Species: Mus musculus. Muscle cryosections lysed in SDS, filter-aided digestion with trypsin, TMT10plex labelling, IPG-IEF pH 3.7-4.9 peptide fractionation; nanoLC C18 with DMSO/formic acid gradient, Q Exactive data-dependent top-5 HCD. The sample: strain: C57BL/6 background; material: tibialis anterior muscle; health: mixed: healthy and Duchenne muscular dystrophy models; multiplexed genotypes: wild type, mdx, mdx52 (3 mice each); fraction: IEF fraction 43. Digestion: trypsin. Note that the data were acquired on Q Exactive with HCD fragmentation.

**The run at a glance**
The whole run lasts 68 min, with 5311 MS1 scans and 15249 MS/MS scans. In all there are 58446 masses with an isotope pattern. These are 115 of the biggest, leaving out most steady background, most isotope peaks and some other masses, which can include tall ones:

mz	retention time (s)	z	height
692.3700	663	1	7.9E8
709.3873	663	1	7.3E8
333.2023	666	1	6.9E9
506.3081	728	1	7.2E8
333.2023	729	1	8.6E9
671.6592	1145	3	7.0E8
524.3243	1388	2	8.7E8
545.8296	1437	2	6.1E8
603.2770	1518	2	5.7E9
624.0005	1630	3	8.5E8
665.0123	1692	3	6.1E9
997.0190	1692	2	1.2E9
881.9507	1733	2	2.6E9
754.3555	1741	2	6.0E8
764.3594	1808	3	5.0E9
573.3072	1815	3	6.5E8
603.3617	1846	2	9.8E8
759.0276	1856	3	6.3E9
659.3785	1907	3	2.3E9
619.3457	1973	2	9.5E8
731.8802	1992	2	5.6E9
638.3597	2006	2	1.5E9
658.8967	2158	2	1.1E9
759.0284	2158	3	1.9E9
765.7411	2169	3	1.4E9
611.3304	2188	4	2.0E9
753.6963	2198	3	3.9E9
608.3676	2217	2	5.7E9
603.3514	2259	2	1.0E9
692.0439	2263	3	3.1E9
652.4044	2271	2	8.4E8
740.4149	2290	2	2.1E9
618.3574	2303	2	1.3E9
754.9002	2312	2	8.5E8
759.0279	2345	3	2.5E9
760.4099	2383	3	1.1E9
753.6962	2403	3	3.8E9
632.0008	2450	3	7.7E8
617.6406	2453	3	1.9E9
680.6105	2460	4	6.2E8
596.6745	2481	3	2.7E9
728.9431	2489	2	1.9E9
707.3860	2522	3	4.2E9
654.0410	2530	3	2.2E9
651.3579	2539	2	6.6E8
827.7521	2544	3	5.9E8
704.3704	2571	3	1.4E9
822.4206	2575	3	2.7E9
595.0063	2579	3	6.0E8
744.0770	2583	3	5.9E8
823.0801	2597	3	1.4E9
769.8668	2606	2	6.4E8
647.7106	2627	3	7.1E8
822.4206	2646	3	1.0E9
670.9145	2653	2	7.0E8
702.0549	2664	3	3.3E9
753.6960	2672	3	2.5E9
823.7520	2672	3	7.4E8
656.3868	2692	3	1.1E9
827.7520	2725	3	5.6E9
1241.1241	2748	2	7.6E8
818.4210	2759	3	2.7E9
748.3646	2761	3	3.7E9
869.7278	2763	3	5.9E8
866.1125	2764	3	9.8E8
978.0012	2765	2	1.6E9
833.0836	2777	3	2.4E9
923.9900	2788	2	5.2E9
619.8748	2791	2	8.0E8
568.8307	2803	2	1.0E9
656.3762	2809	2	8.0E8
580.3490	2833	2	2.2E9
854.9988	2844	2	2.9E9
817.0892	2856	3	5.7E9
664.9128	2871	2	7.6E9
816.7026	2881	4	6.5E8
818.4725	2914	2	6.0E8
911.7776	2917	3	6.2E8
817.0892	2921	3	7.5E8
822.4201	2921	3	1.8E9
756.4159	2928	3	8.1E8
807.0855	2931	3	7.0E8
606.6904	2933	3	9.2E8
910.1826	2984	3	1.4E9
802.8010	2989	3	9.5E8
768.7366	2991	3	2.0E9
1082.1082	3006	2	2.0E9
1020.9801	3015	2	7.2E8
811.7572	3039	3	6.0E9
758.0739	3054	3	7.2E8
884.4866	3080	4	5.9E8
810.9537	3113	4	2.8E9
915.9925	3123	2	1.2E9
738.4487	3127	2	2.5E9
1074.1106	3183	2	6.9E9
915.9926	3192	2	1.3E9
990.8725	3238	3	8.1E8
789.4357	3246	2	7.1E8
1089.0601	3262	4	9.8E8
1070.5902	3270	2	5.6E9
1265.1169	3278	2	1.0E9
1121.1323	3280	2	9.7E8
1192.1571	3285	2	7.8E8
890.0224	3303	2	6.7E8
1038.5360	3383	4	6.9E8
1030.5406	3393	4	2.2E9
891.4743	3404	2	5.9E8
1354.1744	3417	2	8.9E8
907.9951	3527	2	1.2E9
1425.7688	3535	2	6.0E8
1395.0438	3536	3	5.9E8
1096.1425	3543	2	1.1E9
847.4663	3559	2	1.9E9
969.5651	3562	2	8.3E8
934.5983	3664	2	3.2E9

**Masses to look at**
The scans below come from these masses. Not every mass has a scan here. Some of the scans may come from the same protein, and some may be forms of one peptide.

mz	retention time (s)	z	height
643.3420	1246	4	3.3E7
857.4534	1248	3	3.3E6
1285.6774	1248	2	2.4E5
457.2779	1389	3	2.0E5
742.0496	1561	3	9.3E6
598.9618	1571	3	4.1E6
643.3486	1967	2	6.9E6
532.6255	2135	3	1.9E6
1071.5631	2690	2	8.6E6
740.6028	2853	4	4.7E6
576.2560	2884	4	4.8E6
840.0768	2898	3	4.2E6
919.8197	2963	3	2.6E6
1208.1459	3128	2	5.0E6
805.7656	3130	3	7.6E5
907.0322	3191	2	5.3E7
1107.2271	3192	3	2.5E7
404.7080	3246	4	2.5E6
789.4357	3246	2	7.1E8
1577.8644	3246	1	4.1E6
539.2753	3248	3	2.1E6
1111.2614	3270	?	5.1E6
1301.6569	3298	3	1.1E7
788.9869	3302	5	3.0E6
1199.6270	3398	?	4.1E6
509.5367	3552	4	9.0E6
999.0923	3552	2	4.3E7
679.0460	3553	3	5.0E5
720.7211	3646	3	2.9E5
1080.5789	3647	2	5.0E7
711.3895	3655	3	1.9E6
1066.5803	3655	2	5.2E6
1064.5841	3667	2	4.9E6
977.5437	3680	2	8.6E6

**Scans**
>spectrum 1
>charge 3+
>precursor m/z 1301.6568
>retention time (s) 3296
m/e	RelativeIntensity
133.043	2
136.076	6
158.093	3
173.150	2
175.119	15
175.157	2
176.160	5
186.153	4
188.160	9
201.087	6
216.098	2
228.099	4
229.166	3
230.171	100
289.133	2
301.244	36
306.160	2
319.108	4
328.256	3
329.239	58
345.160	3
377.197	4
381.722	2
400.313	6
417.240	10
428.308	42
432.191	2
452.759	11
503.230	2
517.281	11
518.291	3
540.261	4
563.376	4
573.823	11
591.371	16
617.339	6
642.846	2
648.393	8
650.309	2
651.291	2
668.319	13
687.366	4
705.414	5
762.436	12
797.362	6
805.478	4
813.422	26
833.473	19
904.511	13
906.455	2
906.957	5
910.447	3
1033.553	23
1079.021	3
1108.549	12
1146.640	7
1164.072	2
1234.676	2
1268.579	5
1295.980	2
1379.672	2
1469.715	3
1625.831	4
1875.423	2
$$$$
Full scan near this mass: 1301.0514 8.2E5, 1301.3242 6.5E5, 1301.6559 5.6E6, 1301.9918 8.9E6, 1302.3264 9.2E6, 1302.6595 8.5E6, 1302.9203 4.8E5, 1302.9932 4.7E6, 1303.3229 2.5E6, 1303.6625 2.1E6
Peak annotations: y1 +R = 175.119, y2 +M = 306.160, y3 +A = 377.197, y4 +Y = 540.261, y5 +Q = 668.319, y6 +E = 797.362, y7 +L = 910.447, y9 +PT = 1108.549, y10 +C[+57.0215] = 1268.579, y11 +K[+229.1629] = 1625.831, y11^2 = 813.422, y13^2 +AD = 906.455, b1 +[+229.1629]-V = 329.239, b2 +V = 428.308, b3 +Y = 591.371, b4 +G = 648.393, b5 +G = 705.414, b6 +G = 762.436, b7 +A = 833.473, b8 +A = 904.511, b9 +E = 1033.553, b10 +I = 1146.640, y1-NH3 = 158.093, y2-NH3 = 289.133, y5-NH3 = 651.291, a1 = 301.244, a2 = 400.313, a3 = 563.376, a7 = 805.478, p-NH3^3 = 1295.980, internal AE = 201.087, internal SQ = 216.098, internal SC[+57.0215]A = 319.108, internal C[+57.0215]AL = 345.160, internal ISC[+57.0215]A = 432.191, imm. C(cam) = 133.043, imm. Y = 136.076, whole tag = 230.171
Potential peptides:
* [+229.1629]-VVYGGGAAEISC[+57.0215]ALAVSQEADK[+229.1629]C[+57.0215]PTLEQYAMR	99%
Protein: T-complex protein 1 subunit epsilon (Cct5, P80316)

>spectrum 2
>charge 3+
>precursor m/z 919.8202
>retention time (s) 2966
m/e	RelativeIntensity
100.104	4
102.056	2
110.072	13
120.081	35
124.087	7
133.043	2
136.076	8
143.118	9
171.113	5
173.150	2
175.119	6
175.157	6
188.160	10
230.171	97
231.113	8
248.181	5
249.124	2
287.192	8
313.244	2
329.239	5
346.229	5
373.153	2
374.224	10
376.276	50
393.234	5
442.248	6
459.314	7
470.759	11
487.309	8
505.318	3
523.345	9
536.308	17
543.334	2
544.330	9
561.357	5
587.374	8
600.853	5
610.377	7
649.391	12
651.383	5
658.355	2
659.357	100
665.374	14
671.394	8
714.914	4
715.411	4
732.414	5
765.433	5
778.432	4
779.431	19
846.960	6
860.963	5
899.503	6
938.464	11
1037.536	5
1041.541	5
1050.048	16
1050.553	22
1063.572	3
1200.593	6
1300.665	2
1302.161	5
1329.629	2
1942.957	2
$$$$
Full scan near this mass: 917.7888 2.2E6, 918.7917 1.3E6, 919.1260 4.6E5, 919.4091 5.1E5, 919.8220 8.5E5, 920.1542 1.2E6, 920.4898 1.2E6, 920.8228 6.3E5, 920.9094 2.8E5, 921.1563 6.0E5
Peak annotations: y1 +K[+229.1629] = 376.276, y2 +C[+57.0215] = 536.308, y3 +L = 649.391, y4 +E = 778.432, y5 +C[+57.0215] = 938.464, y6 +V = 1037.536, y7 +Y = 1200.593, y8 +E = 1329.629, y13^2 = 1050.048, b1 +[+229.1629]-G = 287.192, b2 +S = 374.224, b3 +L = 487.309, b4 +G = 544.330, b5 +D = 659.357, b8^2 +PSK[+229.1629] = 600.853, b9^2 +E = 665.374, b10^2 +V = 714.914, b11^2 +E = 779.431, b12^2 +Y = 860.963, y13-NH3^2 = 1041.541, a2 = 346.229, a3 = 459.314, internal LG-CO = 143.118, internal LG = 171.113, internal PSK[+229.1629]E = 671.394, internal PSK[+229.1629]EVE = 899.503, imm. E = 102.056, imm. C(cam) = 133.043, imm. Y = 136.076, whole tag = 230.171, b10^2 isotope = 715.411, y13^2 isotope = 1050.553
Potential peptides:
* [+229.1629]-GSLGDPSK[+229.1629]EVEYVC[+57.0215]ELC[+57.0215]K[+229.1629]	99%
Protein: LIM and cysteine-rich domains protein 1 (Lmcd1, Q8VEE1)

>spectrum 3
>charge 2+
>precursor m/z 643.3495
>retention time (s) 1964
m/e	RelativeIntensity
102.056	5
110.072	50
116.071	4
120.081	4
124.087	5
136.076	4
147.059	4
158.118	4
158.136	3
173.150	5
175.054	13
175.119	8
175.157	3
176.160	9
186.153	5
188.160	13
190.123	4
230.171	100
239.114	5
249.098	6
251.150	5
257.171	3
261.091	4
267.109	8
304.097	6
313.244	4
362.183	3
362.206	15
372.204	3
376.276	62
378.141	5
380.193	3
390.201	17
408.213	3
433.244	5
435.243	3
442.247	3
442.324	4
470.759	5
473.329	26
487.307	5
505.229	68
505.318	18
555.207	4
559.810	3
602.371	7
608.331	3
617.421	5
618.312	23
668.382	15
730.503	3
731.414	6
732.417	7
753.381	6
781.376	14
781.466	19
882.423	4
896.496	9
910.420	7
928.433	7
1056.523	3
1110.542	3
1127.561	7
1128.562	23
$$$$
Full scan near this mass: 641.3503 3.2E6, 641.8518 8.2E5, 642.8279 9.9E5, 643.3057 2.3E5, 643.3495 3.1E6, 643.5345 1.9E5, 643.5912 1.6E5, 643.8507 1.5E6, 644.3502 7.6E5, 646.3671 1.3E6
Peak annotations: no assignments
Potential peptides: no reliable match

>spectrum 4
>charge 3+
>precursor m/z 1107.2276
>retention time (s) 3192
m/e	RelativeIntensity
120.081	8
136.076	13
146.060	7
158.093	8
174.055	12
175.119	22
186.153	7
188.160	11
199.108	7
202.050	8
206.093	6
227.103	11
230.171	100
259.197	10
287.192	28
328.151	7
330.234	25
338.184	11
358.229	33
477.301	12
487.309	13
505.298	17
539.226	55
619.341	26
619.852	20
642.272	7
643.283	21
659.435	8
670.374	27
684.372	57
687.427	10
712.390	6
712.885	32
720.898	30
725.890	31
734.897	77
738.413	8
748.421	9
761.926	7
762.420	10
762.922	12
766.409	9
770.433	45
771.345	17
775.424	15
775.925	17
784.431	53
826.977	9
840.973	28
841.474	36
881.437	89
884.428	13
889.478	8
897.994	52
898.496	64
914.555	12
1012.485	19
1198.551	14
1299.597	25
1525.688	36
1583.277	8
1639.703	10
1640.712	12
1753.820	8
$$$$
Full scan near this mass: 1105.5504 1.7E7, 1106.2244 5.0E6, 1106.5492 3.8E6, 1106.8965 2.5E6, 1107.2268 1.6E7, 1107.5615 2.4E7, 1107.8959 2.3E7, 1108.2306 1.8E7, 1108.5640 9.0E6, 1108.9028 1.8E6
Peak annotations: y1 +R = 175.119, y2 +Y = 338.184, y4 +SW[+31.9898] = 643.283, y5 +Q = 771.345, y6 +I = 884.428, y7 +Q = 1012.485, y9 +GE = 1198.551, y10 +T = 1299.597, y12 +PE = 1525.688, b1 +[+229.1629]-G = 287.192, b2 +A = 358.229, b3 +F = 505.298, b4 +N = 619.341, b5 +F = 766.409, b6 +D = 881.437, b7^2 +K[+229.1629] = 619.852, b8^2 +E = 684.372, b9^2 +T = 734.897, b10^2 +V = 784.431, b11^2 +I = 840.973, b12^2 +N = 897.994, y1-NH3 = 158.093, y3-NH3 = 539.226, b9-H2O^2 = 725.890, b10-H2O^2 = 775.424, b10-NH3^2 = 775.925, b12-NH3^2 = 889.478, a1 = 259.197, a2 = 330.234, a3 = 477.301, a5 = 738.413, internal PE-CO = 199.108, internal PE = 227.103, internal PET = 328.151, internal K[+229.1629]E = 487.309, internal PETGEQ = 642.272, internal K[+229.1629]ETV = 687.427, imm. F = 120.081, imm. Y = 136.076, whole tag = 230.171, b11^2 isotope = 841.474, b12^2 isotope = 898.496
Potential peptides:
* [+229.1629]-GAFNFDK[+229.1629]ETVINPETGEQIQSW[+31.9898]YR	90%
Protein: Dipeptidyl peptidase 3 (Dpp3, Q99KK7)

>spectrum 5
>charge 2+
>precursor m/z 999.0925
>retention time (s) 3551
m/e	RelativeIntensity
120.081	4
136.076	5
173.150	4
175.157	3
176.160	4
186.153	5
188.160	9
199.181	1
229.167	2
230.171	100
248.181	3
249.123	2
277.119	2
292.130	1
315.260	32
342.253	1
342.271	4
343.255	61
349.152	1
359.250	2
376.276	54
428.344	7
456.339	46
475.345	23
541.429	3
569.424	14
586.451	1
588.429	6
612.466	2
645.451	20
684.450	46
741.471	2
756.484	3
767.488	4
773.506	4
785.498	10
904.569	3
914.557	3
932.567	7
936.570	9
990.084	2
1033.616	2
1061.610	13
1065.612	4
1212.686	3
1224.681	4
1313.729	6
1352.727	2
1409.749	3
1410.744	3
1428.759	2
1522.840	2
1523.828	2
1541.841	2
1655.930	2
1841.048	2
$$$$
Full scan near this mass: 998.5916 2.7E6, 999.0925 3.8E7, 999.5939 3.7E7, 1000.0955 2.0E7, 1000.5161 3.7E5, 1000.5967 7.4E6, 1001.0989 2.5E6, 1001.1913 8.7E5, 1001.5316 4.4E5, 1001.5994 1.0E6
Peak annotations: y1 +K[+229.1629] = 376.276, y2 +V = 475.345, y3 +L = 588.429, y4 +G = 645.451, y5 +Q = 773.506, y6 +Y = 936.570, y7 +E = 1065.612, y8 +F = 1212.686, y9 +T = 1313.729, y10 +D = 1428.759, y11 +L = 1541.841, b1 +[+229.1629]-L = 343.255, b2 +L = 456.339, b3 +L = 569.424, b4 +D = 684.450, b5 +T = 785.498, b6 +F = 932.567, b7 +E = 1061.610, b8 +Y = 1224.681, b9 +Q = 1352.727, b10 +G = 1409.749, b11 +L = 1522.840, y1-NH3 = 359.250, y5-NH3 = 756.484, y10-H2O = 1410.744, y11-H2O = 1523.828, b5-H2O = 767.488, b6-H2O = 914.557, a1 = 315.260, a2 = 428.344, a3 = 541.429, a6 = 904.569, a7 = 1033.616, p-H2O^2 = 990.084, internal TF = 249.123, internal FE = 277.119, internal YQ = 292.130, internal YQG = 349.152, imm. F = 120.081, imm. Y = 136.076, whole tag = 230.171
Potential peptides:
* [+229.1629]-LLLDTFEYQGLVK[+229.1629]	99%
Protein: Centromere protein V (Cenpv, Q9CXS4)

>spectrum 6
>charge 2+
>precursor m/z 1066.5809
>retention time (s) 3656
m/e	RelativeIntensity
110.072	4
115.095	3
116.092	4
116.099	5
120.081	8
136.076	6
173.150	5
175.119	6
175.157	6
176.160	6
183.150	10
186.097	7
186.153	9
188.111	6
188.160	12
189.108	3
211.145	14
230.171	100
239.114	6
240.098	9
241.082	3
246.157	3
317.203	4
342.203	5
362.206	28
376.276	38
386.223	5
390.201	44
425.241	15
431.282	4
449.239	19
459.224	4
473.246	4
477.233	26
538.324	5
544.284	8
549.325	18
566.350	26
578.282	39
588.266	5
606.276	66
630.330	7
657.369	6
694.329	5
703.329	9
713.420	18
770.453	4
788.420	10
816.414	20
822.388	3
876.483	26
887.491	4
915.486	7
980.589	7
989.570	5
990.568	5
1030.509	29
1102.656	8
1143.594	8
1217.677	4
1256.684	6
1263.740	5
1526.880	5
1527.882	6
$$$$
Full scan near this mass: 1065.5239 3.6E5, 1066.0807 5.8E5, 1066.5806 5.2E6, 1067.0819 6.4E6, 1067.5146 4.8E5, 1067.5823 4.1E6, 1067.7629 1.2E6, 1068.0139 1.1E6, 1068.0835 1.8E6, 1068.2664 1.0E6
Peak annotations: y1 +K[+229.1629] = 376.276, y2 +W[+3.9949] = 566.350, y3 +F = 713.420, y4 +Y = 876.483, y5 +I = 989.570, y6 +L = 1102.656, y7 +D = 1217.677, y10 +PLV = 1526.880, b1 +[+229.1629]-C[+57.0215] = 390.201, b2 +S = 477.233, b3 +E = 606.276, b4 +P = 703.329, b5 +L = 816.414, b6 +V = 915.486, b7 +D = 1030.509, b8 +L = 1143.594, b9 +I = 1256.684, y2-NH3 = 549.325, b2-H2O = 459.224, b3-H2O = 588.266, a1 = 362.206, a2 = 449.239, a3 = 578.282, a5 = 788.420, a6 = 887.491, internal PL-CO = 183.150, internal PL = 211.145, internal DLI = 342.203, internal PLVD = 425.241, internal PLVDL = 538.324, imm. F = 120.081, imm. Y = 136.076, whole tag = 230.171, y5 isotope = 990.568, y10 isotope = 1527.882
Potential peptides:
* [+229.1629]-C[+57.0215]SEPLVDLIYFW[+3.9949]K[+229.1629]	90%
Protein: LIM and cysteine-rich domains protein 1 (Lmcd1, Q8VEE1)

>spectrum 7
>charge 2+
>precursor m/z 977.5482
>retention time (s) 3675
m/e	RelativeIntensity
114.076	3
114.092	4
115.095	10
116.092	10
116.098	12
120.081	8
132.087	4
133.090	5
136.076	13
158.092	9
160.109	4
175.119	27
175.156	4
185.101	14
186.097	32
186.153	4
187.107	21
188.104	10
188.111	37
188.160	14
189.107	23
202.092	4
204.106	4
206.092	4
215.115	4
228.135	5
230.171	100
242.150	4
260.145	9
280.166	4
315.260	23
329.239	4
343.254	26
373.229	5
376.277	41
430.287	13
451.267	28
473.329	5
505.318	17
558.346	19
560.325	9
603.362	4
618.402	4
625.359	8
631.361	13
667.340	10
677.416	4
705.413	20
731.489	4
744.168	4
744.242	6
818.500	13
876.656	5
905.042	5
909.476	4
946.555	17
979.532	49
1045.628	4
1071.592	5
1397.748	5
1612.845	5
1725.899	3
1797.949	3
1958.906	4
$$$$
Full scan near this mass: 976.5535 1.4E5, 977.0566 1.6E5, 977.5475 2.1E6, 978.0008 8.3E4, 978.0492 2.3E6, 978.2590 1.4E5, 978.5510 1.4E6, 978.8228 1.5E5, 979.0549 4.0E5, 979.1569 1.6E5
Peak annotations: y1 +R = 175.119, y3 +LY = 451.267, y5 +TD = 667.340, y7 +LE = 909.476, b1 +[+229.1629]-I = 343.254, b2 +S = 430.287, b3 +Q = 558.346, b4 +F = 705.413, b5 +L = 818.500, b6 +Q = 946.555, b7 +V = 1045.628, y1-NH3 = 158.092, a1 = 315.260, a4 = 677.416, imm. F = 120.081, imm. Y = 136.076, whole tag = 230.171
Potential peptides:
* [+229.1629]-ISQFLQVLETDLYR	99%
Protein: Conserved oligomeric Golgi complex subunit 8 (Cog8, Q9JJA2)

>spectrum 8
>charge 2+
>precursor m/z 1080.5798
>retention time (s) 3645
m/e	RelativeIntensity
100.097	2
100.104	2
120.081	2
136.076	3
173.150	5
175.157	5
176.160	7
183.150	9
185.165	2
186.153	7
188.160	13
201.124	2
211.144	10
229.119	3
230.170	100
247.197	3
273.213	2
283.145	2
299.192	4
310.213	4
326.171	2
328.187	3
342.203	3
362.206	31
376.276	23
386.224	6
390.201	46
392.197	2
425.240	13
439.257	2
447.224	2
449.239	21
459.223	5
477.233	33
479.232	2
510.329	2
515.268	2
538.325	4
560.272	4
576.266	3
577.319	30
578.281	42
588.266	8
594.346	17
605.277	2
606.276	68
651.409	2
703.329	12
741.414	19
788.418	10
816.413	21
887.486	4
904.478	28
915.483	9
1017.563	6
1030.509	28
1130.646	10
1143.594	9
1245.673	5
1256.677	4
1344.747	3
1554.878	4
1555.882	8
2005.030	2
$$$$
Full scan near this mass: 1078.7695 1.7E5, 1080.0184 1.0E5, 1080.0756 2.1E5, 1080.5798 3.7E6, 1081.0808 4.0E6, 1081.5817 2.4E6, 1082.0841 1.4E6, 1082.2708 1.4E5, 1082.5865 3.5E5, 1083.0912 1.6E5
Compared with scan 6, this peptide measures about 28.00 Da heavier. Recurring here: scan 6's b3, b4, b5, b6, b7, b8, b9 and y1. Moved by the same mass: that scan's y2 to 594.346, y3 to 741.414, y4 to 904.478, y5 to 1017.563, y6 to 1130.646.
Peak annotations: y1 +K[+229.1629] = 376.276, y2 +W[+31.9898] = 594.346, y3 +F = 741.414, y4 +Y = 904.478, y5 +I = 1017.563, y6 +L = 1130.646, y7 +D = 1245.673, y8 +V = 1344.747, y10 +PL = 1554.878, b1 +[+229.1629]-C[+57.0215] = 390.201, b2 +S = 477.233, b3 +E = 606.276, b4 +P = 703.329, b5 +L = 816.413, b6 +V = 915.483, b7 +D = 1030.509, b8 +L = 1143.594, b9 +I = 1256.677, y2-NH3 = 577.319, b2-H2O = 459.223, b3-H2O = 588.266, a1 = 362.206, a2 = 449.239, a3 = 578.281, a5 = 788.418, a6 = 887.486, internal PL-CO = 183.150, internal DL-CO = 201.124, internal PL = 211.144, internal DL = 229.119, internal PLV = 310.213, internal LVD = 328.187, internal DLI = 342.203, internal PLVD = 425.240, internal EPLV = 439.257, internal PLVDL = 538.325, internal PLVDLI = 651.409, imm. F = 120.081, imm. Y = 136.076, whole tag = 230.170
Potential peptides:
* [+229.1629]-C[+57.0215]SEPLVDLIYFW[+31.9898]K[+229.1629]	90%
Protein: LIM and cysteine-rich domains protein 1 (Lmcd1, Q8VEE1)

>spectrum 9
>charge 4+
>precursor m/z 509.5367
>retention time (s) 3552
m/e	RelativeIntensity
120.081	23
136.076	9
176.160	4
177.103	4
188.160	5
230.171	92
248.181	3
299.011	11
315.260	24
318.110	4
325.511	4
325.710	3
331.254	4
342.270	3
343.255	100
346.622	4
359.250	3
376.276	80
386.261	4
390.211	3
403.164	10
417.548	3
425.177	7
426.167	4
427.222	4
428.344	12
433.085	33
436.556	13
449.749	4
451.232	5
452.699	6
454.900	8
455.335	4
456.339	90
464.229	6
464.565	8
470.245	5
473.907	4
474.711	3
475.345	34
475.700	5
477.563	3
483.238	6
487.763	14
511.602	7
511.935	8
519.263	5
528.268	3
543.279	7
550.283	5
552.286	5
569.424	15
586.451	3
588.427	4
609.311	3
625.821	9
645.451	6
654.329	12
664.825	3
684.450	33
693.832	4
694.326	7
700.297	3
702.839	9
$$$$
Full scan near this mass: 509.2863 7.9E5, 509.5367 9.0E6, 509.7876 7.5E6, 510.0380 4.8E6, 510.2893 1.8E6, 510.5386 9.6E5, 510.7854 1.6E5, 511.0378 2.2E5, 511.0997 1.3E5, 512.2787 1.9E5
Against scan 5, the neutral mass is about 37.95 Da heavier. The peaks in common include scan 5's b1, b2, b3, b4, y1, y2, y3 and y4.
Peak annotations: y1 +K[+229.1629] = 376.276, y2 +V = 475.345, y3 +L = 588.427, y4 +G = 645.451, y7^2 +E[+37.9469]YQ = 552.286, y8^2 +F = 625.821, b1 +[+229.1629]-L = 343.255, b2 +L = 456.339, b3 +L = 569.424, b4 +D = 684.450, y1-NH3 = 359.250, y7-H2O^2 = 543.279, a1 = 315.260, a2 = 428.344, imm. F = 120.081, imm. Y = 136.076, whole tag = 230.171
Potential peptides:
* [+229.1629]-LLLDTFEYQGLVK[+229.1629], carrying a calcium ion in place of two protons (+37.947 Da) at an undetermined site	90%
Protein: Centromere protein V (Cenpv, Q9CXS4)

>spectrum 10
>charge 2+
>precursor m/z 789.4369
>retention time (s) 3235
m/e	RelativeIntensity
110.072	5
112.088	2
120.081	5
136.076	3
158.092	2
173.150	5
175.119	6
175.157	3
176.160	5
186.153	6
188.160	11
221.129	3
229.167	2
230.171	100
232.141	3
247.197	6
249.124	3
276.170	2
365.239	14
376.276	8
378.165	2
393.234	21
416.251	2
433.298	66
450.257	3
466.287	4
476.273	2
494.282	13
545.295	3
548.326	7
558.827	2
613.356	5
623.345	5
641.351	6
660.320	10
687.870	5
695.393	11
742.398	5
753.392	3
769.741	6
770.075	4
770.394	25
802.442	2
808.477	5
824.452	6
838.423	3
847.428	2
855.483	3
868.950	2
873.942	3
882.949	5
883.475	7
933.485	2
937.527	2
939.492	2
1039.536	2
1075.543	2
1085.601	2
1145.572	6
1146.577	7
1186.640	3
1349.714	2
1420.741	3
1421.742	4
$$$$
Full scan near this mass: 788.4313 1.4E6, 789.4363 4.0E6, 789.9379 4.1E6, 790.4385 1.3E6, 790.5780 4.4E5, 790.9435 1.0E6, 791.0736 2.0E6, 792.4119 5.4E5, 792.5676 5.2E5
Peak annotations: y1 +K[+229.1629] = 376.276, y2 +G = 433.298, y3 +D = 548.326, y4 +F = 695.393, y5 +I = 808.477, y6 +E = 937.527, b1 +[+229.1629]-Y = 393.234, b2 +T = 494.282, b3 +F = 641.351, b4 +E = 770.394, b5 +I = 883.475, b7 +FD = 1145.572, b2-H2O = 476.273, b3-H2O = 623.345, a1 = 365.239, a2 = 466.287, a3 = 613.356, a4 = 742.398, a5 = 855.483, internal TF-CO = 221.129, internal TF = 249.124, internal TFE = 378.165, imm. F = 120.081, imm. Y = 136.076, whole tag = 230.171, b7 isotope = 1146.577
Potential peptides:
* [+229.1629]-YTFEIFDGK[+229.1629]	99%
Protein: Myomesin 2 (Myom2, Q14BI5)

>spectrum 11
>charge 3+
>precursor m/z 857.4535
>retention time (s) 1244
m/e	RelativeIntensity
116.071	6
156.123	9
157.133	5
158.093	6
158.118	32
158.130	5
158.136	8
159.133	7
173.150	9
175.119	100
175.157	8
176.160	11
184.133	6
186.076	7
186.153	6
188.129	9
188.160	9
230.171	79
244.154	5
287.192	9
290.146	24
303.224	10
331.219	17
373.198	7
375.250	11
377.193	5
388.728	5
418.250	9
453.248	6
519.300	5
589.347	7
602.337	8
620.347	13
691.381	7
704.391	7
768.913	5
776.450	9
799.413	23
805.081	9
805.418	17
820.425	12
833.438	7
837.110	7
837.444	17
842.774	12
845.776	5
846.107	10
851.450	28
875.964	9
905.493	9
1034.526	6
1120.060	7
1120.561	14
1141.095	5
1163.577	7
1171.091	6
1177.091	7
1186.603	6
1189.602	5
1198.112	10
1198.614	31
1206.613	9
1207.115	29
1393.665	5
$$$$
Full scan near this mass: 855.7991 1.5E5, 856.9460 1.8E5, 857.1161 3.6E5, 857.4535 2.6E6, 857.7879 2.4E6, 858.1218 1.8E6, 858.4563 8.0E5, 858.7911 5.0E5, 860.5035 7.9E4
Peak annotations: y1 +R = 175.119, y2 +D = 290.146, y4 +K[+229.1629]E = 776.450, y4^2 = 388.728, y5 +E = 905.493, y5^2 = 453.248, y6 +E = 1034.526, y7 +E = 1163.577, y9 +TE = 1393.665, y10^2 +K[+229.1629] = 875.964, y15^2 = 1120.561, b1 +[+229.1629]-T = 331.219, b2 +S = 418.250, b3 +T = 519.300, b4 +T = 620.347, b5 +A = 691.381, b6 +E = 820.425, b7^2 +K[+229.1629] = 589.347, b9^2 +TE = 704.391, b10^2 +E = 768.913, b11^2 +E = 833.438, b14^2 +EK[+229.1629]E = 1141.095, b15^2 +D = 1198.614, y1-NH3 = 158.093, b4-H2O = 602.337, b15-H2O^2 = 1189.602, a1 = 303.224, p-H2O^3 = 851.450, whole tag = 230.171
Potential peptides:
* [+229.1629]-TSTTAEK[+229.1629]TEEEEK[+229.1629]EDR	99%
Protein: ATP-dependent RNA helicase DDX19A (Ddx19a, Q61655)

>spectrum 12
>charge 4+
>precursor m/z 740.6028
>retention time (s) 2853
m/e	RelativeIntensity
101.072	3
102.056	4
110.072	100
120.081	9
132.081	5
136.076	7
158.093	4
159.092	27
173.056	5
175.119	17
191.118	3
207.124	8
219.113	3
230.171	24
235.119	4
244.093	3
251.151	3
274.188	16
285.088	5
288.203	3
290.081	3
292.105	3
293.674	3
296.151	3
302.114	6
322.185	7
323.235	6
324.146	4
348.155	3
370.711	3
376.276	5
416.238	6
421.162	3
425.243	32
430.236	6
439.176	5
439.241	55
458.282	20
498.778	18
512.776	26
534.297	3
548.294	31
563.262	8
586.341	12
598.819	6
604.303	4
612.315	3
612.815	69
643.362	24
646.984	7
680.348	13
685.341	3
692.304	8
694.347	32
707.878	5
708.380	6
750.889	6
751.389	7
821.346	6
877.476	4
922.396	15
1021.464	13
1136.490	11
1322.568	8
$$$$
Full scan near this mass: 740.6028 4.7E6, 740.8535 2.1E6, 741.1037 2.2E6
Peak annotations: y1 +R = 175.119, y2 +V = 274.188, y4 +C[+57.0215]E = 563.262, y5 +E = 692.304, y6 +E = 821.346, y7 +T = 922.396, y8 +V = 1021.464, y9 +D = 1136.490, y10 +W = 1322.568, b1 +[+229.1629]-K[+100.0160] = 458.282, b2 +Q = 586.341, b2^2 = 293.674, b3 +G = 643.362, b3^2 = 322.185, b4^2 +P = 370.711, b5 +H = 877.476, b5^2 = 439.241, b6^2 +F = 512.776, b7^2 +A = 548.294, b8^2 +E = 612.815, b9^2 +Y = 694.347, b10^2 +L = 750.889, b13^3 +HWD = 646.984, y1-NH3 = 158.093, b5-H2O^2 = 430.236, b8-NH3^2 = 604.303, b9-H2O^2 = 685.341, internal FA-CO = 191.118, internal PH-CO = 207.124, internal FA = 219.113, internal PH = 235.119, internal LH = 251.151, internal EC[+57.0215] = 290.081, internal HW-CO = 296.151, internal WD = 302.114, internal HW = 324.146, internal FAE = 348.155, internal HWD = 439.176, imm. Q = 101.072, imm. E = 102.056, imm. H = 110.072, imm. F = 120.081, imm. Y = 136.076, imm. W = 159.092, whole tag = 230.171, b10^2 isotope = 751.389
Potential peptides:
* [+229.1629]-K[+100.0160]QGPHFAEYLHWDVTEEC[+57.0215]EVR	90%
Protein: Myomesin 2 (Myom2, Q14BI5)

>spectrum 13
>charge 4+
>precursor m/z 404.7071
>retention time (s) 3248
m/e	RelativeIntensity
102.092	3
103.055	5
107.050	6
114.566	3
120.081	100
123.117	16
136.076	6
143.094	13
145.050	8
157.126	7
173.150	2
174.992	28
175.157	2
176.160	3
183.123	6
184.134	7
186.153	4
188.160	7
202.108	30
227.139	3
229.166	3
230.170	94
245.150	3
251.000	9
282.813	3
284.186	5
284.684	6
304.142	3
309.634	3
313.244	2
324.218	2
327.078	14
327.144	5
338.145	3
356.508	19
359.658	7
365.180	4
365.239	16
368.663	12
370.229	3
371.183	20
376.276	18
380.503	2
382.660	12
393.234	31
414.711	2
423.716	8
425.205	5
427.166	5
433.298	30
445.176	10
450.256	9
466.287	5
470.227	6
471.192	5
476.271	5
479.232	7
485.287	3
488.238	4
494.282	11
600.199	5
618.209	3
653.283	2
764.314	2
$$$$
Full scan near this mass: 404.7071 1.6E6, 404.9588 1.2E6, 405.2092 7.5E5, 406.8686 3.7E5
Against scan 10, this peptide measures about 37.94 Da heavier. Shared peaks include that scan's b1, b2, y1 and y2.
Peak annotations: y1 +K[+229.1629] = 376.276, y2 +G = 433.298, y5^2 +IFD[+37.9469] = 423.716, y6^2 +E = 488.238, b1 +[+229.1629]-Y = 393.234, b2 +T = 494.282, y5-H2O^2 = 414.711, y6-H2O^2 = 479.232, b2-H2O = 476.271, a1 = 365.239, a2 = 466.287, imm. F = 120.081, imm. Y = 136.076, whole tag = 230.170
Potential peptides:
* [+229.1629]-YTFEIFDGK[+229.1629] with a calcium ion in place of two protons (+37.947 Da); the site is not settled	90%
Protein: Myomesin 2 (Myom2, Q14BI5)

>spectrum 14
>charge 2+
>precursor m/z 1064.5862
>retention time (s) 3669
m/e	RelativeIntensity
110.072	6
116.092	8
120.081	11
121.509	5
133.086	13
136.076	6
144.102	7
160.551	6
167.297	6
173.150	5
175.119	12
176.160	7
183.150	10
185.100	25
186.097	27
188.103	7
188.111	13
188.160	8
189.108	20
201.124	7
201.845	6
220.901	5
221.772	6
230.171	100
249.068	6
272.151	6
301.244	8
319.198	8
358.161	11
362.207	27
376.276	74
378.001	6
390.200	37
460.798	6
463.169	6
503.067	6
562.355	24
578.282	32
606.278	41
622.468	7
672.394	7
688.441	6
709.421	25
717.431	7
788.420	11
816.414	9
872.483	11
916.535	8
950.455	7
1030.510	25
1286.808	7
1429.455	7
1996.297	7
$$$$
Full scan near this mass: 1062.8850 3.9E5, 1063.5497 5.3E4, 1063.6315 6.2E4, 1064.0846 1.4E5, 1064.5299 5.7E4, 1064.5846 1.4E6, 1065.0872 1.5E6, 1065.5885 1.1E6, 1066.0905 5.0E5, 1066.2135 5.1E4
Relative to scan 6, the neutral mass is about 3.99 Da lighter. Shared peaks include that scan's b1, b3, b5, b7 and y1. Shifted by that mass: that scan's y2 to 562.355, y3 to 709.421, y4 to 872.483.
Peak annotations: y1 +K[+229.1629] = 376.276, y2 +W = 562.355, y3 +F = 709.421, y4 +Y = 872.483, b1 +[+229.1629]-C[+57.0215] = 390.200, b3 +SE = 606.278, b5 +PL = 816.414, b7 +VD = 1030.510, a1 = 362.207, a3 = 578.282, a5 = 788.420, imm. F = 120.081, imm. Y = 136.076, whole tag = 230.171
Potential peptides:
* [+229.1629]-C[+57.0215]SEPLVDLIYFWK[+229.1629]	99%
Protein: LIM and cysteine-rich domains protein 1 (Lmcd1, Q8VEE1)

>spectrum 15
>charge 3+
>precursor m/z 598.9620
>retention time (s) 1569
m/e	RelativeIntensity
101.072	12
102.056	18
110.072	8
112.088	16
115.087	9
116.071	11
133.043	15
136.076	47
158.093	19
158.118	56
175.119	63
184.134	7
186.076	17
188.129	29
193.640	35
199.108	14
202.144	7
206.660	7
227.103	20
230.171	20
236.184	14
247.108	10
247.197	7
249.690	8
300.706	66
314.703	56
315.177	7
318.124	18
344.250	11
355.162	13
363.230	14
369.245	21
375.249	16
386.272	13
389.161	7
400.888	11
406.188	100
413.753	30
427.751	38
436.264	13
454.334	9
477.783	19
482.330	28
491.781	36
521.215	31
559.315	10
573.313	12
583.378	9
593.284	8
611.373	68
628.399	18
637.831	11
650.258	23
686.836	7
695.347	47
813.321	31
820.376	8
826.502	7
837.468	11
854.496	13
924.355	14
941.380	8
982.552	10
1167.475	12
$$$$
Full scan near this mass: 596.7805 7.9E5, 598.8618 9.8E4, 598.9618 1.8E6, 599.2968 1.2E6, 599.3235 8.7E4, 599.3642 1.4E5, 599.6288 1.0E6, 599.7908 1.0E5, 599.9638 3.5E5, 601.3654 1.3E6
Peak annotations: y1 +R = 175.119, y3 +AC[+57.0215] = 406.188, y4 +D = 521.215, y5 +E = 650.258, y6 +Y = 813.321, y7 +Q = 941.380, y9 +PE = 1167.475, b1 +[+229.1629]-R = 386.272, b1^2 = 193.640, b3 +LE = 628.399, b3^2 = 314.703, b4^2 +P = 363.230, b5 +E = 854.496, b5^2 = 427.751, b6 +Q = 982.552, b6^2 = 491.781, b7^2 +Y = 573.313, b8^2 +E = 637.831, b9^2 +D = 695.347, y1-NH3 = 158.093, y2-NH3 = 318.124, y3-NH3 = 389.161, y7-NH3 = 924.355, b2-NH3 = 482.330, b3-NH3 = 611.373, b5-NH3 = 837.468, b9-NH3^2 = 686.836, a5 = 826.502, p-NH3^3 = 593.284, internal EP-CO = 199.108, internal EP = 227.103, internal PEQ = 355.162, imm. Q = 101.072, imm. E = 102.056, imm. R-NH3 = 112.088, imm. C(cam) = 133.043, imm. Y = 136.076, whole tag = 230.171
Potential peptides:
* [+229.1629]-RLEPEQYEDAC[+57.0215]R	99%
Protein: Phospholipid-transporting ATPase IH (Atp11a, P98197)

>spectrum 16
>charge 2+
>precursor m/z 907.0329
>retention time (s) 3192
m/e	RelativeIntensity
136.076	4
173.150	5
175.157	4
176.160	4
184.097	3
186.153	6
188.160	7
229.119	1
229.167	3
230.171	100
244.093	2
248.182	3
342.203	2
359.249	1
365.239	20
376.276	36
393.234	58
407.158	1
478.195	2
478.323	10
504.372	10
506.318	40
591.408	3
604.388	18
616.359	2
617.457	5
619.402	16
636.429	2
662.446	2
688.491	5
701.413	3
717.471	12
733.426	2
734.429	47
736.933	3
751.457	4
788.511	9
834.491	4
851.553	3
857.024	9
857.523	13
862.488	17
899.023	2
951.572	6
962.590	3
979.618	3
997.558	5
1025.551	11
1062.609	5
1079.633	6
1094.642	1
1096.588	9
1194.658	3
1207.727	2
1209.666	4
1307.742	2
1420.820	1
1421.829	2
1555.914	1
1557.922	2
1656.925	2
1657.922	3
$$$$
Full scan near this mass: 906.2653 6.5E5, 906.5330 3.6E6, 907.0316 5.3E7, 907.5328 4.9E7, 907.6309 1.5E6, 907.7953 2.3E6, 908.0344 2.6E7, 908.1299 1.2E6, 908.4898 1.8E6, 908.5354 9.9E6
Peak annotations: y1 +K[+229.1629] = 376.276, y2 +K[+100.0160] = 604.388, y3 +L = 717.471, y4 +A = 788.511, y5 +Y = 951.572, y6 +Q = 1079.633, y7 +D = 1194.658, y8 +L = 1307.742, y9 +L = 1420.820, b1 +[+229.1629]-Y = 393.234, b2 +L = 506.318, b3 +L = 619.402, b4 +D = 734.429, b5 +Q = 862.488, b6 +Y = 1025.551, b7 +A = 1096.588, b8 +L = 1209.666, y1-NH3 = 359.249, y6-NH3 = 1062.609, a1 = 365.239, a2 = 478.323, a3 = 591.408, a5 = 834.491, a6 = 997.558, internal LD = 229.119, internal DQ = 244.093, internal LK[+100.0160] = 342.203, internal DQY = 407.158, internal DQYA = 478.195, imm. Y = 136.076, whole tag = 230.171
Potential peptides:
* [+229.1629]-YLLDQYALK[+100.0160]K[+229.1629]	90%
Protein: Myomesin 2 (Myom2, Q14BI5)

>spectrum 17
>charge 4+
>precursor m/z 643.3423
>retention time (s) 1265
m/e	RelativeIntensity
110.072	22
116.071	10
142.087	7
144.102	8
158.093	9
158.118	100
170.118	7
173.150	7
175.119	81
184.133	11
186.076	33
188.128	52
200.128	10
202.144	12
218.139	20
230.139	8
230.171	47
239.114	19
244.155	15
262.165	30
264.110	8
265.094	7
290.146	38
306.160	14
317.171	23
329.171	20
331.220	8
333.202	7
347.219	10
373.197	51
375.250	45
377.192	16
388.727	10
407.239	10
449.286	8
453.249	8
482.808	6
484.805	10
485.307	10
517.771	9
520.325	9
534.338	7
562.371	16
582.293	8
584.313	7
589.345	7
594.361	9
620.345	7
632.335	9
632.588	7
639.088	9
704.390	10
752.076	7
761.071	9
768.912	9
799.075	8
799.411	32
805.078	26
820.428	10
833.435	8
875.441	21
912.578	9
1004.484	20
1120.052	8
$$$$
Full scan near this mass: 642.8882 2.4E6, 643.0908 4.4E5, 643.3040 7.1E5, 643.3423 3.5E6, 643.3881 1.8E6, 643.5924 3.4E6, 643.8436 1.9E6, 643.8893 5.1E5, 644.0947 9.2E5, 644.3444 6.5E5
The same neutral mass as scan 11, at another charge and at about the same time. Shared peaks include scan 11's b7^2, b9^2, b10^2, b11^2, y1, y2, y4^2 and y5^2.
Peak annotations: y1 +R = 175.119, y2 +D = 290.146, y4^2 +K[+229.1629]E = 388.727, y5^2 +E = 453.249, y6^2 +E = 517.771, y7^2 +E = 582.293, y10^3 +K[+229.1629]TE = 584.313, b1 +[+229.1629]-T = 331.220, b4 +STT = 620.345, b6 +AE = 820.428, b7^2 +K[+229.1629] = 589.345, b9^2 +TE = 704.390, b10^2 +E = 768.912, b11^2 +E = 833.435, b14^3 +EK[+229.1629]E = 761.071, b15^3 +D = 799.411, y1-NH3 = 158.093, p-NH3^4 = 639.088, whole tag = 230.171
Potential peptides:
* [+229.1629]-TSTTAEK[+229.1629]TEEEEK[+229.1629]EDR	99%
Protein: ATP-dependent RNA helicase DDX19A (Ddx19a, Q61655)

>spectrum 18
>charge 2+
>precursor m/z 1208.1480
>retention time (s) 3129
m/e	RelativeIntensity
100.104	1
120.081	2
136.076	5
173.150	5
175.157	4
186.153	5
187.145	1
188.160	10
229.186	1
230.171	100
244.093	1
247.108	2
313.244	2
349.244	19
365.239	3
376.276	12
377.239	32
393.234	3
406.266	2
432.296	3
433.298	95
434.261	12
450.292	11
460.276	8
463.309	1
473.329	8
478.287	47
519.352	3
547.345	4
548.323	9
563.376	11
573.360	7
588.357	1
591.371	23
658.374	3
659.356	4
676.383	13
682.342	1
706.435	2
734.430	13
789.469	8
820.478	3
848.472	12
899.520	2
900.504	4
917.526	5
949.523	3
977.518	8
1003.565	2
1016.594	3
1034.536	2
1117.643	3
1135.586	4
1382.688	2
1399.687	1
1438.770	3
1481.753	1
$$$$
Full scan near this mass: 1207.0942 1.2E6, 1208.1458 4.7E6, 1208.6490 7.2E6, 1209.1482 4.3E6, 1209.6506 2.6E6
Peak annotations: y1 +K[+229.1629] = 376.276, y2 +G = 433.298, y3 +D = 548.323, y4 +Q = 676.383, y5 +I = 789.469, y6 +Q = 917.526, y7 +V = 1016.594, y8 +T = 1117.643, y11 +GTY = 1438.770, b1 +[+229.1629]-F = 377.239, b2 +T = 478.287, b3 +I = 591.371, b4 +E[+14.0157] = 734.430, b5 +N = 848.472, b6 +E = 977.518, b7 +G = 1034.536, b8 +T = 1135.586, b10 +YT = 1399.687, y4-H2O = 658.374, y4-NH3 = 659.356, y6-H2O = 899.520, y6-NH3 = 900.504, b2-H2O = 460.276, b3-H2O = 573.360, a1 = 349.244, a2 = 450.292, a3 = 563.376, a4 = 706.435, a5 = 820.478, a6 = 949.523, internal NE = 244.093, imm. F = 120.081, imm. Y = 136.076, whole tag = 230.171
Potential peptides:
* [+229.1629]-FTIE[+14.0157]NEGTYTVQIQDGK[+229.1629]	90%
Protein: Myomesin 2 (Myom2, Q14BI5)

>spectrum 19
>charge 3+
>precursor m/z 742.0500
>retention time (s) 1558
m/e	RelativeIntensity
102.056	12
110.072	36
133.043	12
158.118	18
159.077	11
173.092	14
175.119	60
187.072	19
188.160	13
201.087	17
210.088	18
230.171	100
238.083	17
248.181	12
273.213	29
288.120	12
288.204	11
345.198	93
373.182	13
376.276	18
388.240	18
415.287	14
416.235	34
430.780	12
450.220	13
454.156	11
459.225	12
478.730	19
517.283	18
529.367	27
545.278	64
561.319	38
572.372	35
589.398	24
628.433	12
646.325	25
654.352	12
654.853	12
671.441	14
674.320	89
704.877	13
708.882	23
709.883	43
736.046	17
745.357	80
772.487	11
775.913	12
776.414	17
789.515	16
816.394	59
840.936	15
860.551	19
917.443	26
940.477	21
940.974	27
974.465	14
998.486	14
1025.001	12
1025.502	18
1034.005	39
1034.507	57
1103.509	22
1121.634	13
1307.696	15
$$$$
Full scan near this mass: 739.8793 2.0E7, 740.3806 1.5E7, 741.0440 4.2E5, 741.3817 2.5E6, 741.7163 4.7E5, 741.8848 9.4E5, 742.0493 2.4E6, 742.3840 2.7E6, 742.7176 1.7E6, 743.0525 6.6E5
Peak annotations: y1 +R = 175.119, y3 +GK[+229.1629] = 589.398, y5 +TV = 789.515, y6 +A = 860.551, y6^2 = 430.780, y8 +C[+57.0215]T = 1121.634, y8^2 = 561.319, y10 +GE = 1307.696, y10^2 = 654.352, y11^2 +T = 704.877, y13^2 +AA = 775.913, y16^2 +AEE = 940.477, b1 +[+229.1629]-D = 345.198, b2 +A = 416.235, b3 +E = 545.278, b4 +E = 674.320, b5 +A = 745.357, b6 +A = 816.394, b7 +T = 917.443, b8 +G = 974.465, b9 +E = 1103.509, y3-NH3 = 572.372, y4-NH3 = 671.441, y5-NH3 = 772.487, a2 = 388.240, a3 = 517.283, a4 = 646.325, p-H2O^3 = 736.046, internal TG = 159.077, internal AT = 173.092, internal GE = 187.072, internal AE = 201.087, internal TGE = 288.120, internal GK[+229.1629] = 415.287, imm. E = 102.056, imm. C(cam) = 133.043, whole tag = 230.171, y10^2 isotope = 654.853, y13^2 isotope = 776.414, y16^2 isotope = 940.974
Potential peptides:
* [+229.1629]-DAEEAATGEC[+57.0215]TATVGK[+229.1629]R	99%
Protein: Kininogen-1 (Kng1, O08677)

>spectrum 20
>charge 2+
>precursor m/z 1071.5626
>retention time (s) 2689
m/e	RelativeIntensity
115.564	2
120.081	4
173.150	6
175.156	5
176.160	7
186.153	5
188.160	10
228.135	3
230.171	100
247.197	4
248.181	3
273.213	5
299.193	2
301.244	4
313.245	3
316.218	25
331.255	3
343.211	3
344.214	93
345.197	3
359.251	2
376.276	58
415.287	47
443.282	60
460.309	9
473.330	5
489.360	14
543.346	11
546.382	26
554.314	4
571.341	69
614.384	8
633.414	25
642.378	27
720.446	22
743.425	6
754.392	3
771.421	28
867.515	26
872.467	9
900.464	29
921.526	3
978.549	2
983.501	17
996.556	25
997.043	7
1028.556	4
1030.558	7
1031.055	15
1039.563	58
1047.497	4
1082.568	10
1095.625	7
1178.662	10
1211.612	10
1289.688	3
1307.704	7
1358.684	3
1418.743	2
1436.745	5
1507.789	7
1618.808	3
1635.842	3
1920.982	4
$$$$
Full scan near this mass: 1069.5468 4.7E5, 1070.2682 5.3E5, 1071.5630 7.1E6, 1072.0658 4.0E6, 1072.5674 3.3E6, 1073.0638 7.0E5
Peak annotations: y1 +K[+229.1629] = 376.276, y2 +L = 489.360, y3 +G = 546.382, y4 +S = 633.414, y5 +S = 720.446, y6 +F = 867.515, y7 +E = 996.556, y8 +V = 1095.625, b1 +[+229.1629]-N = 344.214, b2 +V = 443.282, b3 +Q = 571.341, b4 +A = 642.378, b5 +E = 771.421, b6 +E = 900.464, b7 +M[+15.9949] = 1047.497, y1-NH3 = 359.251, y7-H2O = 978.549, y9-CH4SO = 1178.662, y10-CH4SO = 1307.704, y11-CH4SO = 1436.745, y12-CH4SO = 1507.789, y13-CH4SO = 1635.842, b3-NH3 = 554.314, b5-NH3 = 754.392, b7-CH4SO = 983.501, b8-CH4SO = 1082.568, b9-CH4SO = 1211.612, b10-CH4SO = 1358.684, a1 = 316.218, a2 = 415.287, a3 = 543.346, a4 = 614.384, a5 = 743.425, a6 = 872.467, p-CH4SO^2 = 1039.563, internal VQ = 228.135, imm. F = 120.081, whole tag = 230.171
Potential peptides:
* [+229.1629]-NVQAEEM[+15.9949]VEFSSGLK[+229.1629]	99%
Protein: ATP synthase F(1) complex subunit alpha, mitochondrial (Atp5f1a, Q03265)

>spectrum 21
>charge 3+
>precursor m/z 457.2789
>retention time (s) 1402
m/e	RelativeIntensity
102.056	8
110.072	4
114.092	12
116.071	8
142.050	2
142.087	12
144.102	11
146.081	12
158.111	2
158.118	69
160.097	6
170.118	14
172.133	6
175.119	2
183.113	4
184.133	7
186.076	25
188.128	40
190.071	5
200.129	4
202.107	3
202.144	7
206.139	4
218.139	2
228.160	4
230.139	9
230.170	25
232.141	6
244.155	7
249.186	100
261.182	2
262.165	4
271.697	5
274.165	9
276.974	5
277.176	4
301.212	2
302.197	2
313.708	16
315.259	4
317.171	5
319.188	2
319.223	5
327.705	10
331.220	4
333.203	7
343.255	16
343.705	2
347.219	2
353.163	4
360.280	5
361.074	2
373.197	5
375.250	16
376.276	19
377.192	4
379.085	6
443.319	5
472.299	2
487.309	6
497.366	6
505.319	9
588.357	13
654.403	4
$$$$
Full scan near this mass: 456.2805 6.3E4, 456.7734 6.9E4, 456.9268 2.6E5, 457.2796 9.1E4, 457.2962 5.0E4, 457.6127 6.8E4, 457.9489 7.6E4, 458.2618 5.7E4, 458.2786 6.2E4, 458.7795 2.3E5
Peak annotations: no assignments
Potential peptides: no confident match

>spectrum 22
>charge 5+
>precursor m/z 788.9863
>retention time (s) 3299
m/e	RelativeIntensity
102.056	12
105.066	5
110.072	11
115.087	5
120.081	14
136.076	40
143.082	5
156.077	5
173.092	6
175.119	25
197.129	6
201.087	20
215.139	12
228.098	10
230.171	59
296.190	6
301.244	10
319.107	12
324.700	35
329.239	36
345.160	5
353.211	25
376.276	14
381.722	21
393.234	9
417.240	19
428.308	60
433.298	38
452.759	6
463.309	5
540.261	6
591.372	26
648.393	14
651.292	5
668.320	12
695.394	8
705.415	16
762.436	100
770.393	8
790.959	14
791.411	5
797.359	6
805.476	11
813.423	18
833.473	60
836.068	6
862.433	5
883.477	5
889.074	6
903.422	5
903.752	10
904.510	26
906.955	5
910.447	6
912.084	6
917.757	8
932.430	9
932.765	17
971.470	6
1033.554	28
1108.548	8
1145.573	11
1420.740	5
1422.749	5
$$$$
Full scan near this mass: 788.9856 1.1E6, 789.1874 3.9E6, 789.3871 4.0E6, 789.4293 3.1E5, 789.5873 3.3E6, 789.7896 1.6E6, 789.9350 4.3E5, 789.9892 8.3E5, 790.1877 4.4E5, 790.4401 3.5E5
Against scan 1, this peptide measures about 37.95 Da heavier. Shared peaks include scan 1's b9, y1, y4, y5, y6, y7, y9 and y11^2.
Peak annotations: y1 +R = 175.119, y4 +YAM = 540.261, y5 +Q = 668.320, y6 +E = 797.359, y7 +L = 910.447, y9 +PT = 1108.548, y11^2 +K[+229.1629]C[+57.0215] = 813.423, y21^3 = 903.422, y22^3 +S = 932.430, b1 +[+229.1629]-V = 329.239, b2 +V = 428.308, b3 +Y = 591.372, b4 +G = 648.393, b5 +G = 705.415, b6 +G = 762.436, b7 +A = 833.473, b8 +A = 904.510, b9 +E = 1033.554, y5-NH3 = 651.292, a1 = 301.244, a7 = 805.476, internal AA-CO = 115.087, internal AA = 143.082, internal AE-CO = 173.092, internal TL-H2O = 197.129, internal AE = 201.087, internal TL = 215.139, internal SC[+57.0215]A = 319.107, internal C[+57.0215]AL = 345.160, imm. E = 102.056, imm. Y = 136.076, whole tag = 230.171, y21^3 isotope = 903.752, y22^3 isotope = 932.765
Potential peptides:
* [+229.1629]-VVYGGGAAEISC[+57.0215]ALAVSQEADK[+229.1629]C[+57.0215]PTLEQYAMR, carrying a calcium ion in place of two protons (+37.947 Da) at an undetermined site	90%
Protein: T-complex protein 1 subunit epsilon (Cct5, P80316)

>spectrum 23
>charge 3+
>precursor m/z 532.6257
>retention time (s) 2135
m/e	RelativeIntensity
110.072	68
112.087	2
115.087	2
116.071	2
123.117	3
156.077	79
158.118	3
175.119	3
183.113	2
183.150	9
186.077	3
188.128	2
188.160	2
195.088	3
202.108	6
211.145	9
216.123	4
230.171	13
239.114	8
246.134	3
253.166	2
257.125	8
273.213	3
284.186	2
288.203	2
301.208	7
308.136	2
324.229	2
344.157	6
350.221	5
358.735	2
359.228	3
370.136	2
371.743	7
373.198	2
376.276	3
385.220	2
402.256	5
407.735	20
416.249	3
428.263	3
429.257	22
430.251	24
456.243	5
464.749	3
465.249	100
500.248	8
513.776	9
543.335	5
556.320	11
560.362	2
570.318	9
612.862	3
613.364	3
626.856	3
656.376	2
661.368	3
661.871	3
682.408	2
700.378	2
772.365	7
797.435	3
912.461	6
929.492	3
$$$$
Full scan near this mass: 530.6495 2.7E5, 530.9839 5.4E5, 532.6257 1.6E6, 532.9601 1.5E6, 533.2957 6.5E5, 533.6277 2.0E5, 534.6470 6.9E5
Peak annotations: y1 +H = 156.077, y2 +T = 257.125, y3 +S = 344.157, b1 +[+229.1629]-A = 301.208, b2 +E = 430.251, b3 +L = 543.335, b4^2 +R = 350.221, b5^2 +D = 407.735, b6 +D = 929.492, b6^2 = 465.249, b7^2 +P = 513.776, b9^2 +II = 626.856, y2-H2O = 239.114, b4-NH3 = 682.408, b5-NH3 = 797.435, b6-NH3 = 912.461, b6-H2O^2 = 456.243, b10-H2O^2 = 661.368, a1 = 273.213, a2 = 402.256, internal PI-CO = 183.150, internal PI = 211.145, internal PII = 324.229, internal LRD = 385.220, internal LRDD = 500.248, imm. H = 110.072, imm. R-NH3 = 112.087, whole tag = 230.171, b10-H2O^2 isotope = 661.871
Potential peptides:
* [+229.1629]-AELRDDPIISTH	99%
Protein: 26S proteasome non-ATPase regulatory subunit 11 (Psmd11, Q8BG32)

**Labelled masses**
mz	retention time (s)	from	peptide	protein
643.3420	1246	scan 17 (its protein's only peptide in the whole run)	[+229.1629]-TSTTAEK[+229.1629]TEEEEK[+229.1629]EDR	Ddx19a (rests on one peptide)
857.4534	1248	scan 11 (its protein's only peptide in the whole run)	[+229.1629]-TSTTAEK[+229.1629]TEEEEK[+229.1629]EDR	Ddx19a (rests on one peptide)
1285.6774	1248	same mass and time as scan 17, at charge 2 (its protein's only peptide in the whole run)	[+229.1629]-TSTTAEK[+229.1629]TEEEEK[+229.1629]EDR	Ddx19a (rests on one peptide)
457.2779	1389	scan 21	unlabelled	-
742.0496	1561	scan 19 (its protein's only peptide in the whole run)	[+229.1629]-DAEEAATGEC[+57.0215]TATVGK[+229.1629]R	Kng1 (rests on one peptide)
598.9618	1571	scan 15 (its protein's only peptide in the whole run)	[+229.1629]-RLEPEQYEDAC[+57.0215]R	Atp11a (rests on one peptide)
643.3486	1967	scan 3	unlabelled	-
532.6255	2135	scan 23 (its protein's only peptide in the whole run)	[+229.1629]-AELRDDPIISTH	Psmd11 (rests on one peptide)
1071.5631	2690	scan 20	[+229.1629]-NVQAEEM[+15.9949]VEFSSGLK[+229.1629]	Atp5f1a
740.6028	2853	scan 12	[+229.1629]-K[+100.0160]QGPHFAEYLHWDVTEEC[+57.0215]EVR	Myom2
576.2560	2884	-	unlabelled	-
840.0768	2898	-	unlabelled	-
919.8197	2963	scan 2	[+229.1629]-GSLGDPSK[+229.1629]EVEYVC[+57.0215]ELC[+57.0215]K[+229.1629]	Lmcd1
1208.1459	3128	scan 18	[+229.1629]-FTIE[+14.0157]NEGTYTVQIQDGK[+229.1629]	Myom2
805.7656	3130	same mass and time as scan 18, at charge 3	[+229.1629]-FTIE[+14.0157]NEGTYTVQIQDGK[+229.1629]	Myom2
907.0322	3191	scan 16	[+229.1629]-YLLDQYALK[+100.0160]K[+229.1629]	Myom2
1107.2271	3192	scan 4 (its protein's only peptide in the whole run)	[+229.1629]-GAFNFDK[+229.1629]ETVINPETGEQIQSW[+31.9898]YR	Dpp3 (rests on one peptide)
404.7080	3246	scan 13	[+229.1629]-YTFEIFDGK[+229.1629] with a calcium ion in place of two protons (+37.947 Da) (unlocalised)	Myom2
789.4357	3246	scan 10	[+229.1629]-YTFEIFDGK[+229.1629]	Myom2
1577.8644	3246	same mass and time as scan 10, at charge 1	[+229.1629]-YTFEIFDGK[+229.1629]	Myom2
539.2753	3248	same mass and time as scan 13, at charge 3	[+229.1629]-YTFEIFDGK[+229.1629] with a calcium ion in place of two protons (+37.947 Da); the site is not settled	Myom2
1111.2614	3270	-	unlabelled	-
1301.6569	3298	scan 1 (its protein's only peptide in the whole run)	[+229.1629]-VVYGGGAAEISC[+57.0215]ALAVSQEADK[+229.1629]C[+57.0215]PTLEQYAMR	Cct5 (rests on one peptide)
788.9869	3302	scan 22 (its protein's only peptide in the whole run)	[+229.1629]-VVYGGGAAEISC[+57.0215]ALAVSQEADK[+229.1629]C[+57.0215]PTLEQYAMR and a calcium ion in place of two protons (+37.947 Da), position not fixed by the fragments	Cct5 (rests on one peptide)
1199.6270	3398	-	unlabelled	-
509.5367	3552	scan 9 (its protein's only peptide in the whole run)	[+229.1629]-LLLDTFEYQGLVK[+229.1629] plus a calcium ion in place of two protons (+37.947 Da), site not determined	Cenpv (rests on one peptide)
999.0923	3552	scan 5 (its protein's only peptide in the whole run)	[+229.1629]-LLLDTFEYQGLVK[+229.1629]	Cenpv (rests on one peptide)
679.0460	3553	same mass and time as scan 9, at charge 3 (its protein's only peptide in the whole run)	[+229.1629]-LLLDTFEYQGLVK[+229.1629] + a calcium ion in place of two protons (+37.947 Da) (site open)	Cenpv (rests on one peptide)
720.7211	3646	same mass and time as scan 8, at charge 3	[+229.1629]-C[+57.0215]SEPLVDLIYFW[+31.9898]K[+229.1629]	Lmcd1
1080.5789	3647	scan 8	[+229.1629]-C[+57.0215]SEPLVDLIYFW[+31.9898]K[+229.1629]	Lmcd1
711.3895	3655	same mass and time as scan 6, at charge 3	[+229.1629]-C[+57.0215]SEPLVDLIYFW[+3.9949]K[+229.1629]	Lmcd1
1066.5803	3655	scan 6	[+229.1629]-C[+57.0215]SEPLVDLIYFW[+3.9949]K[+229.1629]	Lmcd1
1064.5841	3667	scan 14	[+229.1629]-C[+57.0215]SEPLVDLIYFWK[+229.1629]	Lmcd1
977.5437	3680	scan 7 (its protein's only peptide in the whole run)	[+229.1629]-ISQFLQVLETDLYR	Cog8 (rests on one peptide)

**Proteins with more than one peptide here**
- Scans 2, 6, 8 and 14: 2 peptides of LIM and cysteine-rich domains protein 1 (Lmcd1, Q8VEE1). These scans cover residues 230-247 and 278-290 of its 365 residues.
- Scans 10, 12, 13, 16 and 18: 4 peptides of Myomesin 2 (Myom2, Q14BI5). These scans cover residues 27-36, 1080-1096, 1127-1147 and 1301-1309 of its 1463 residues.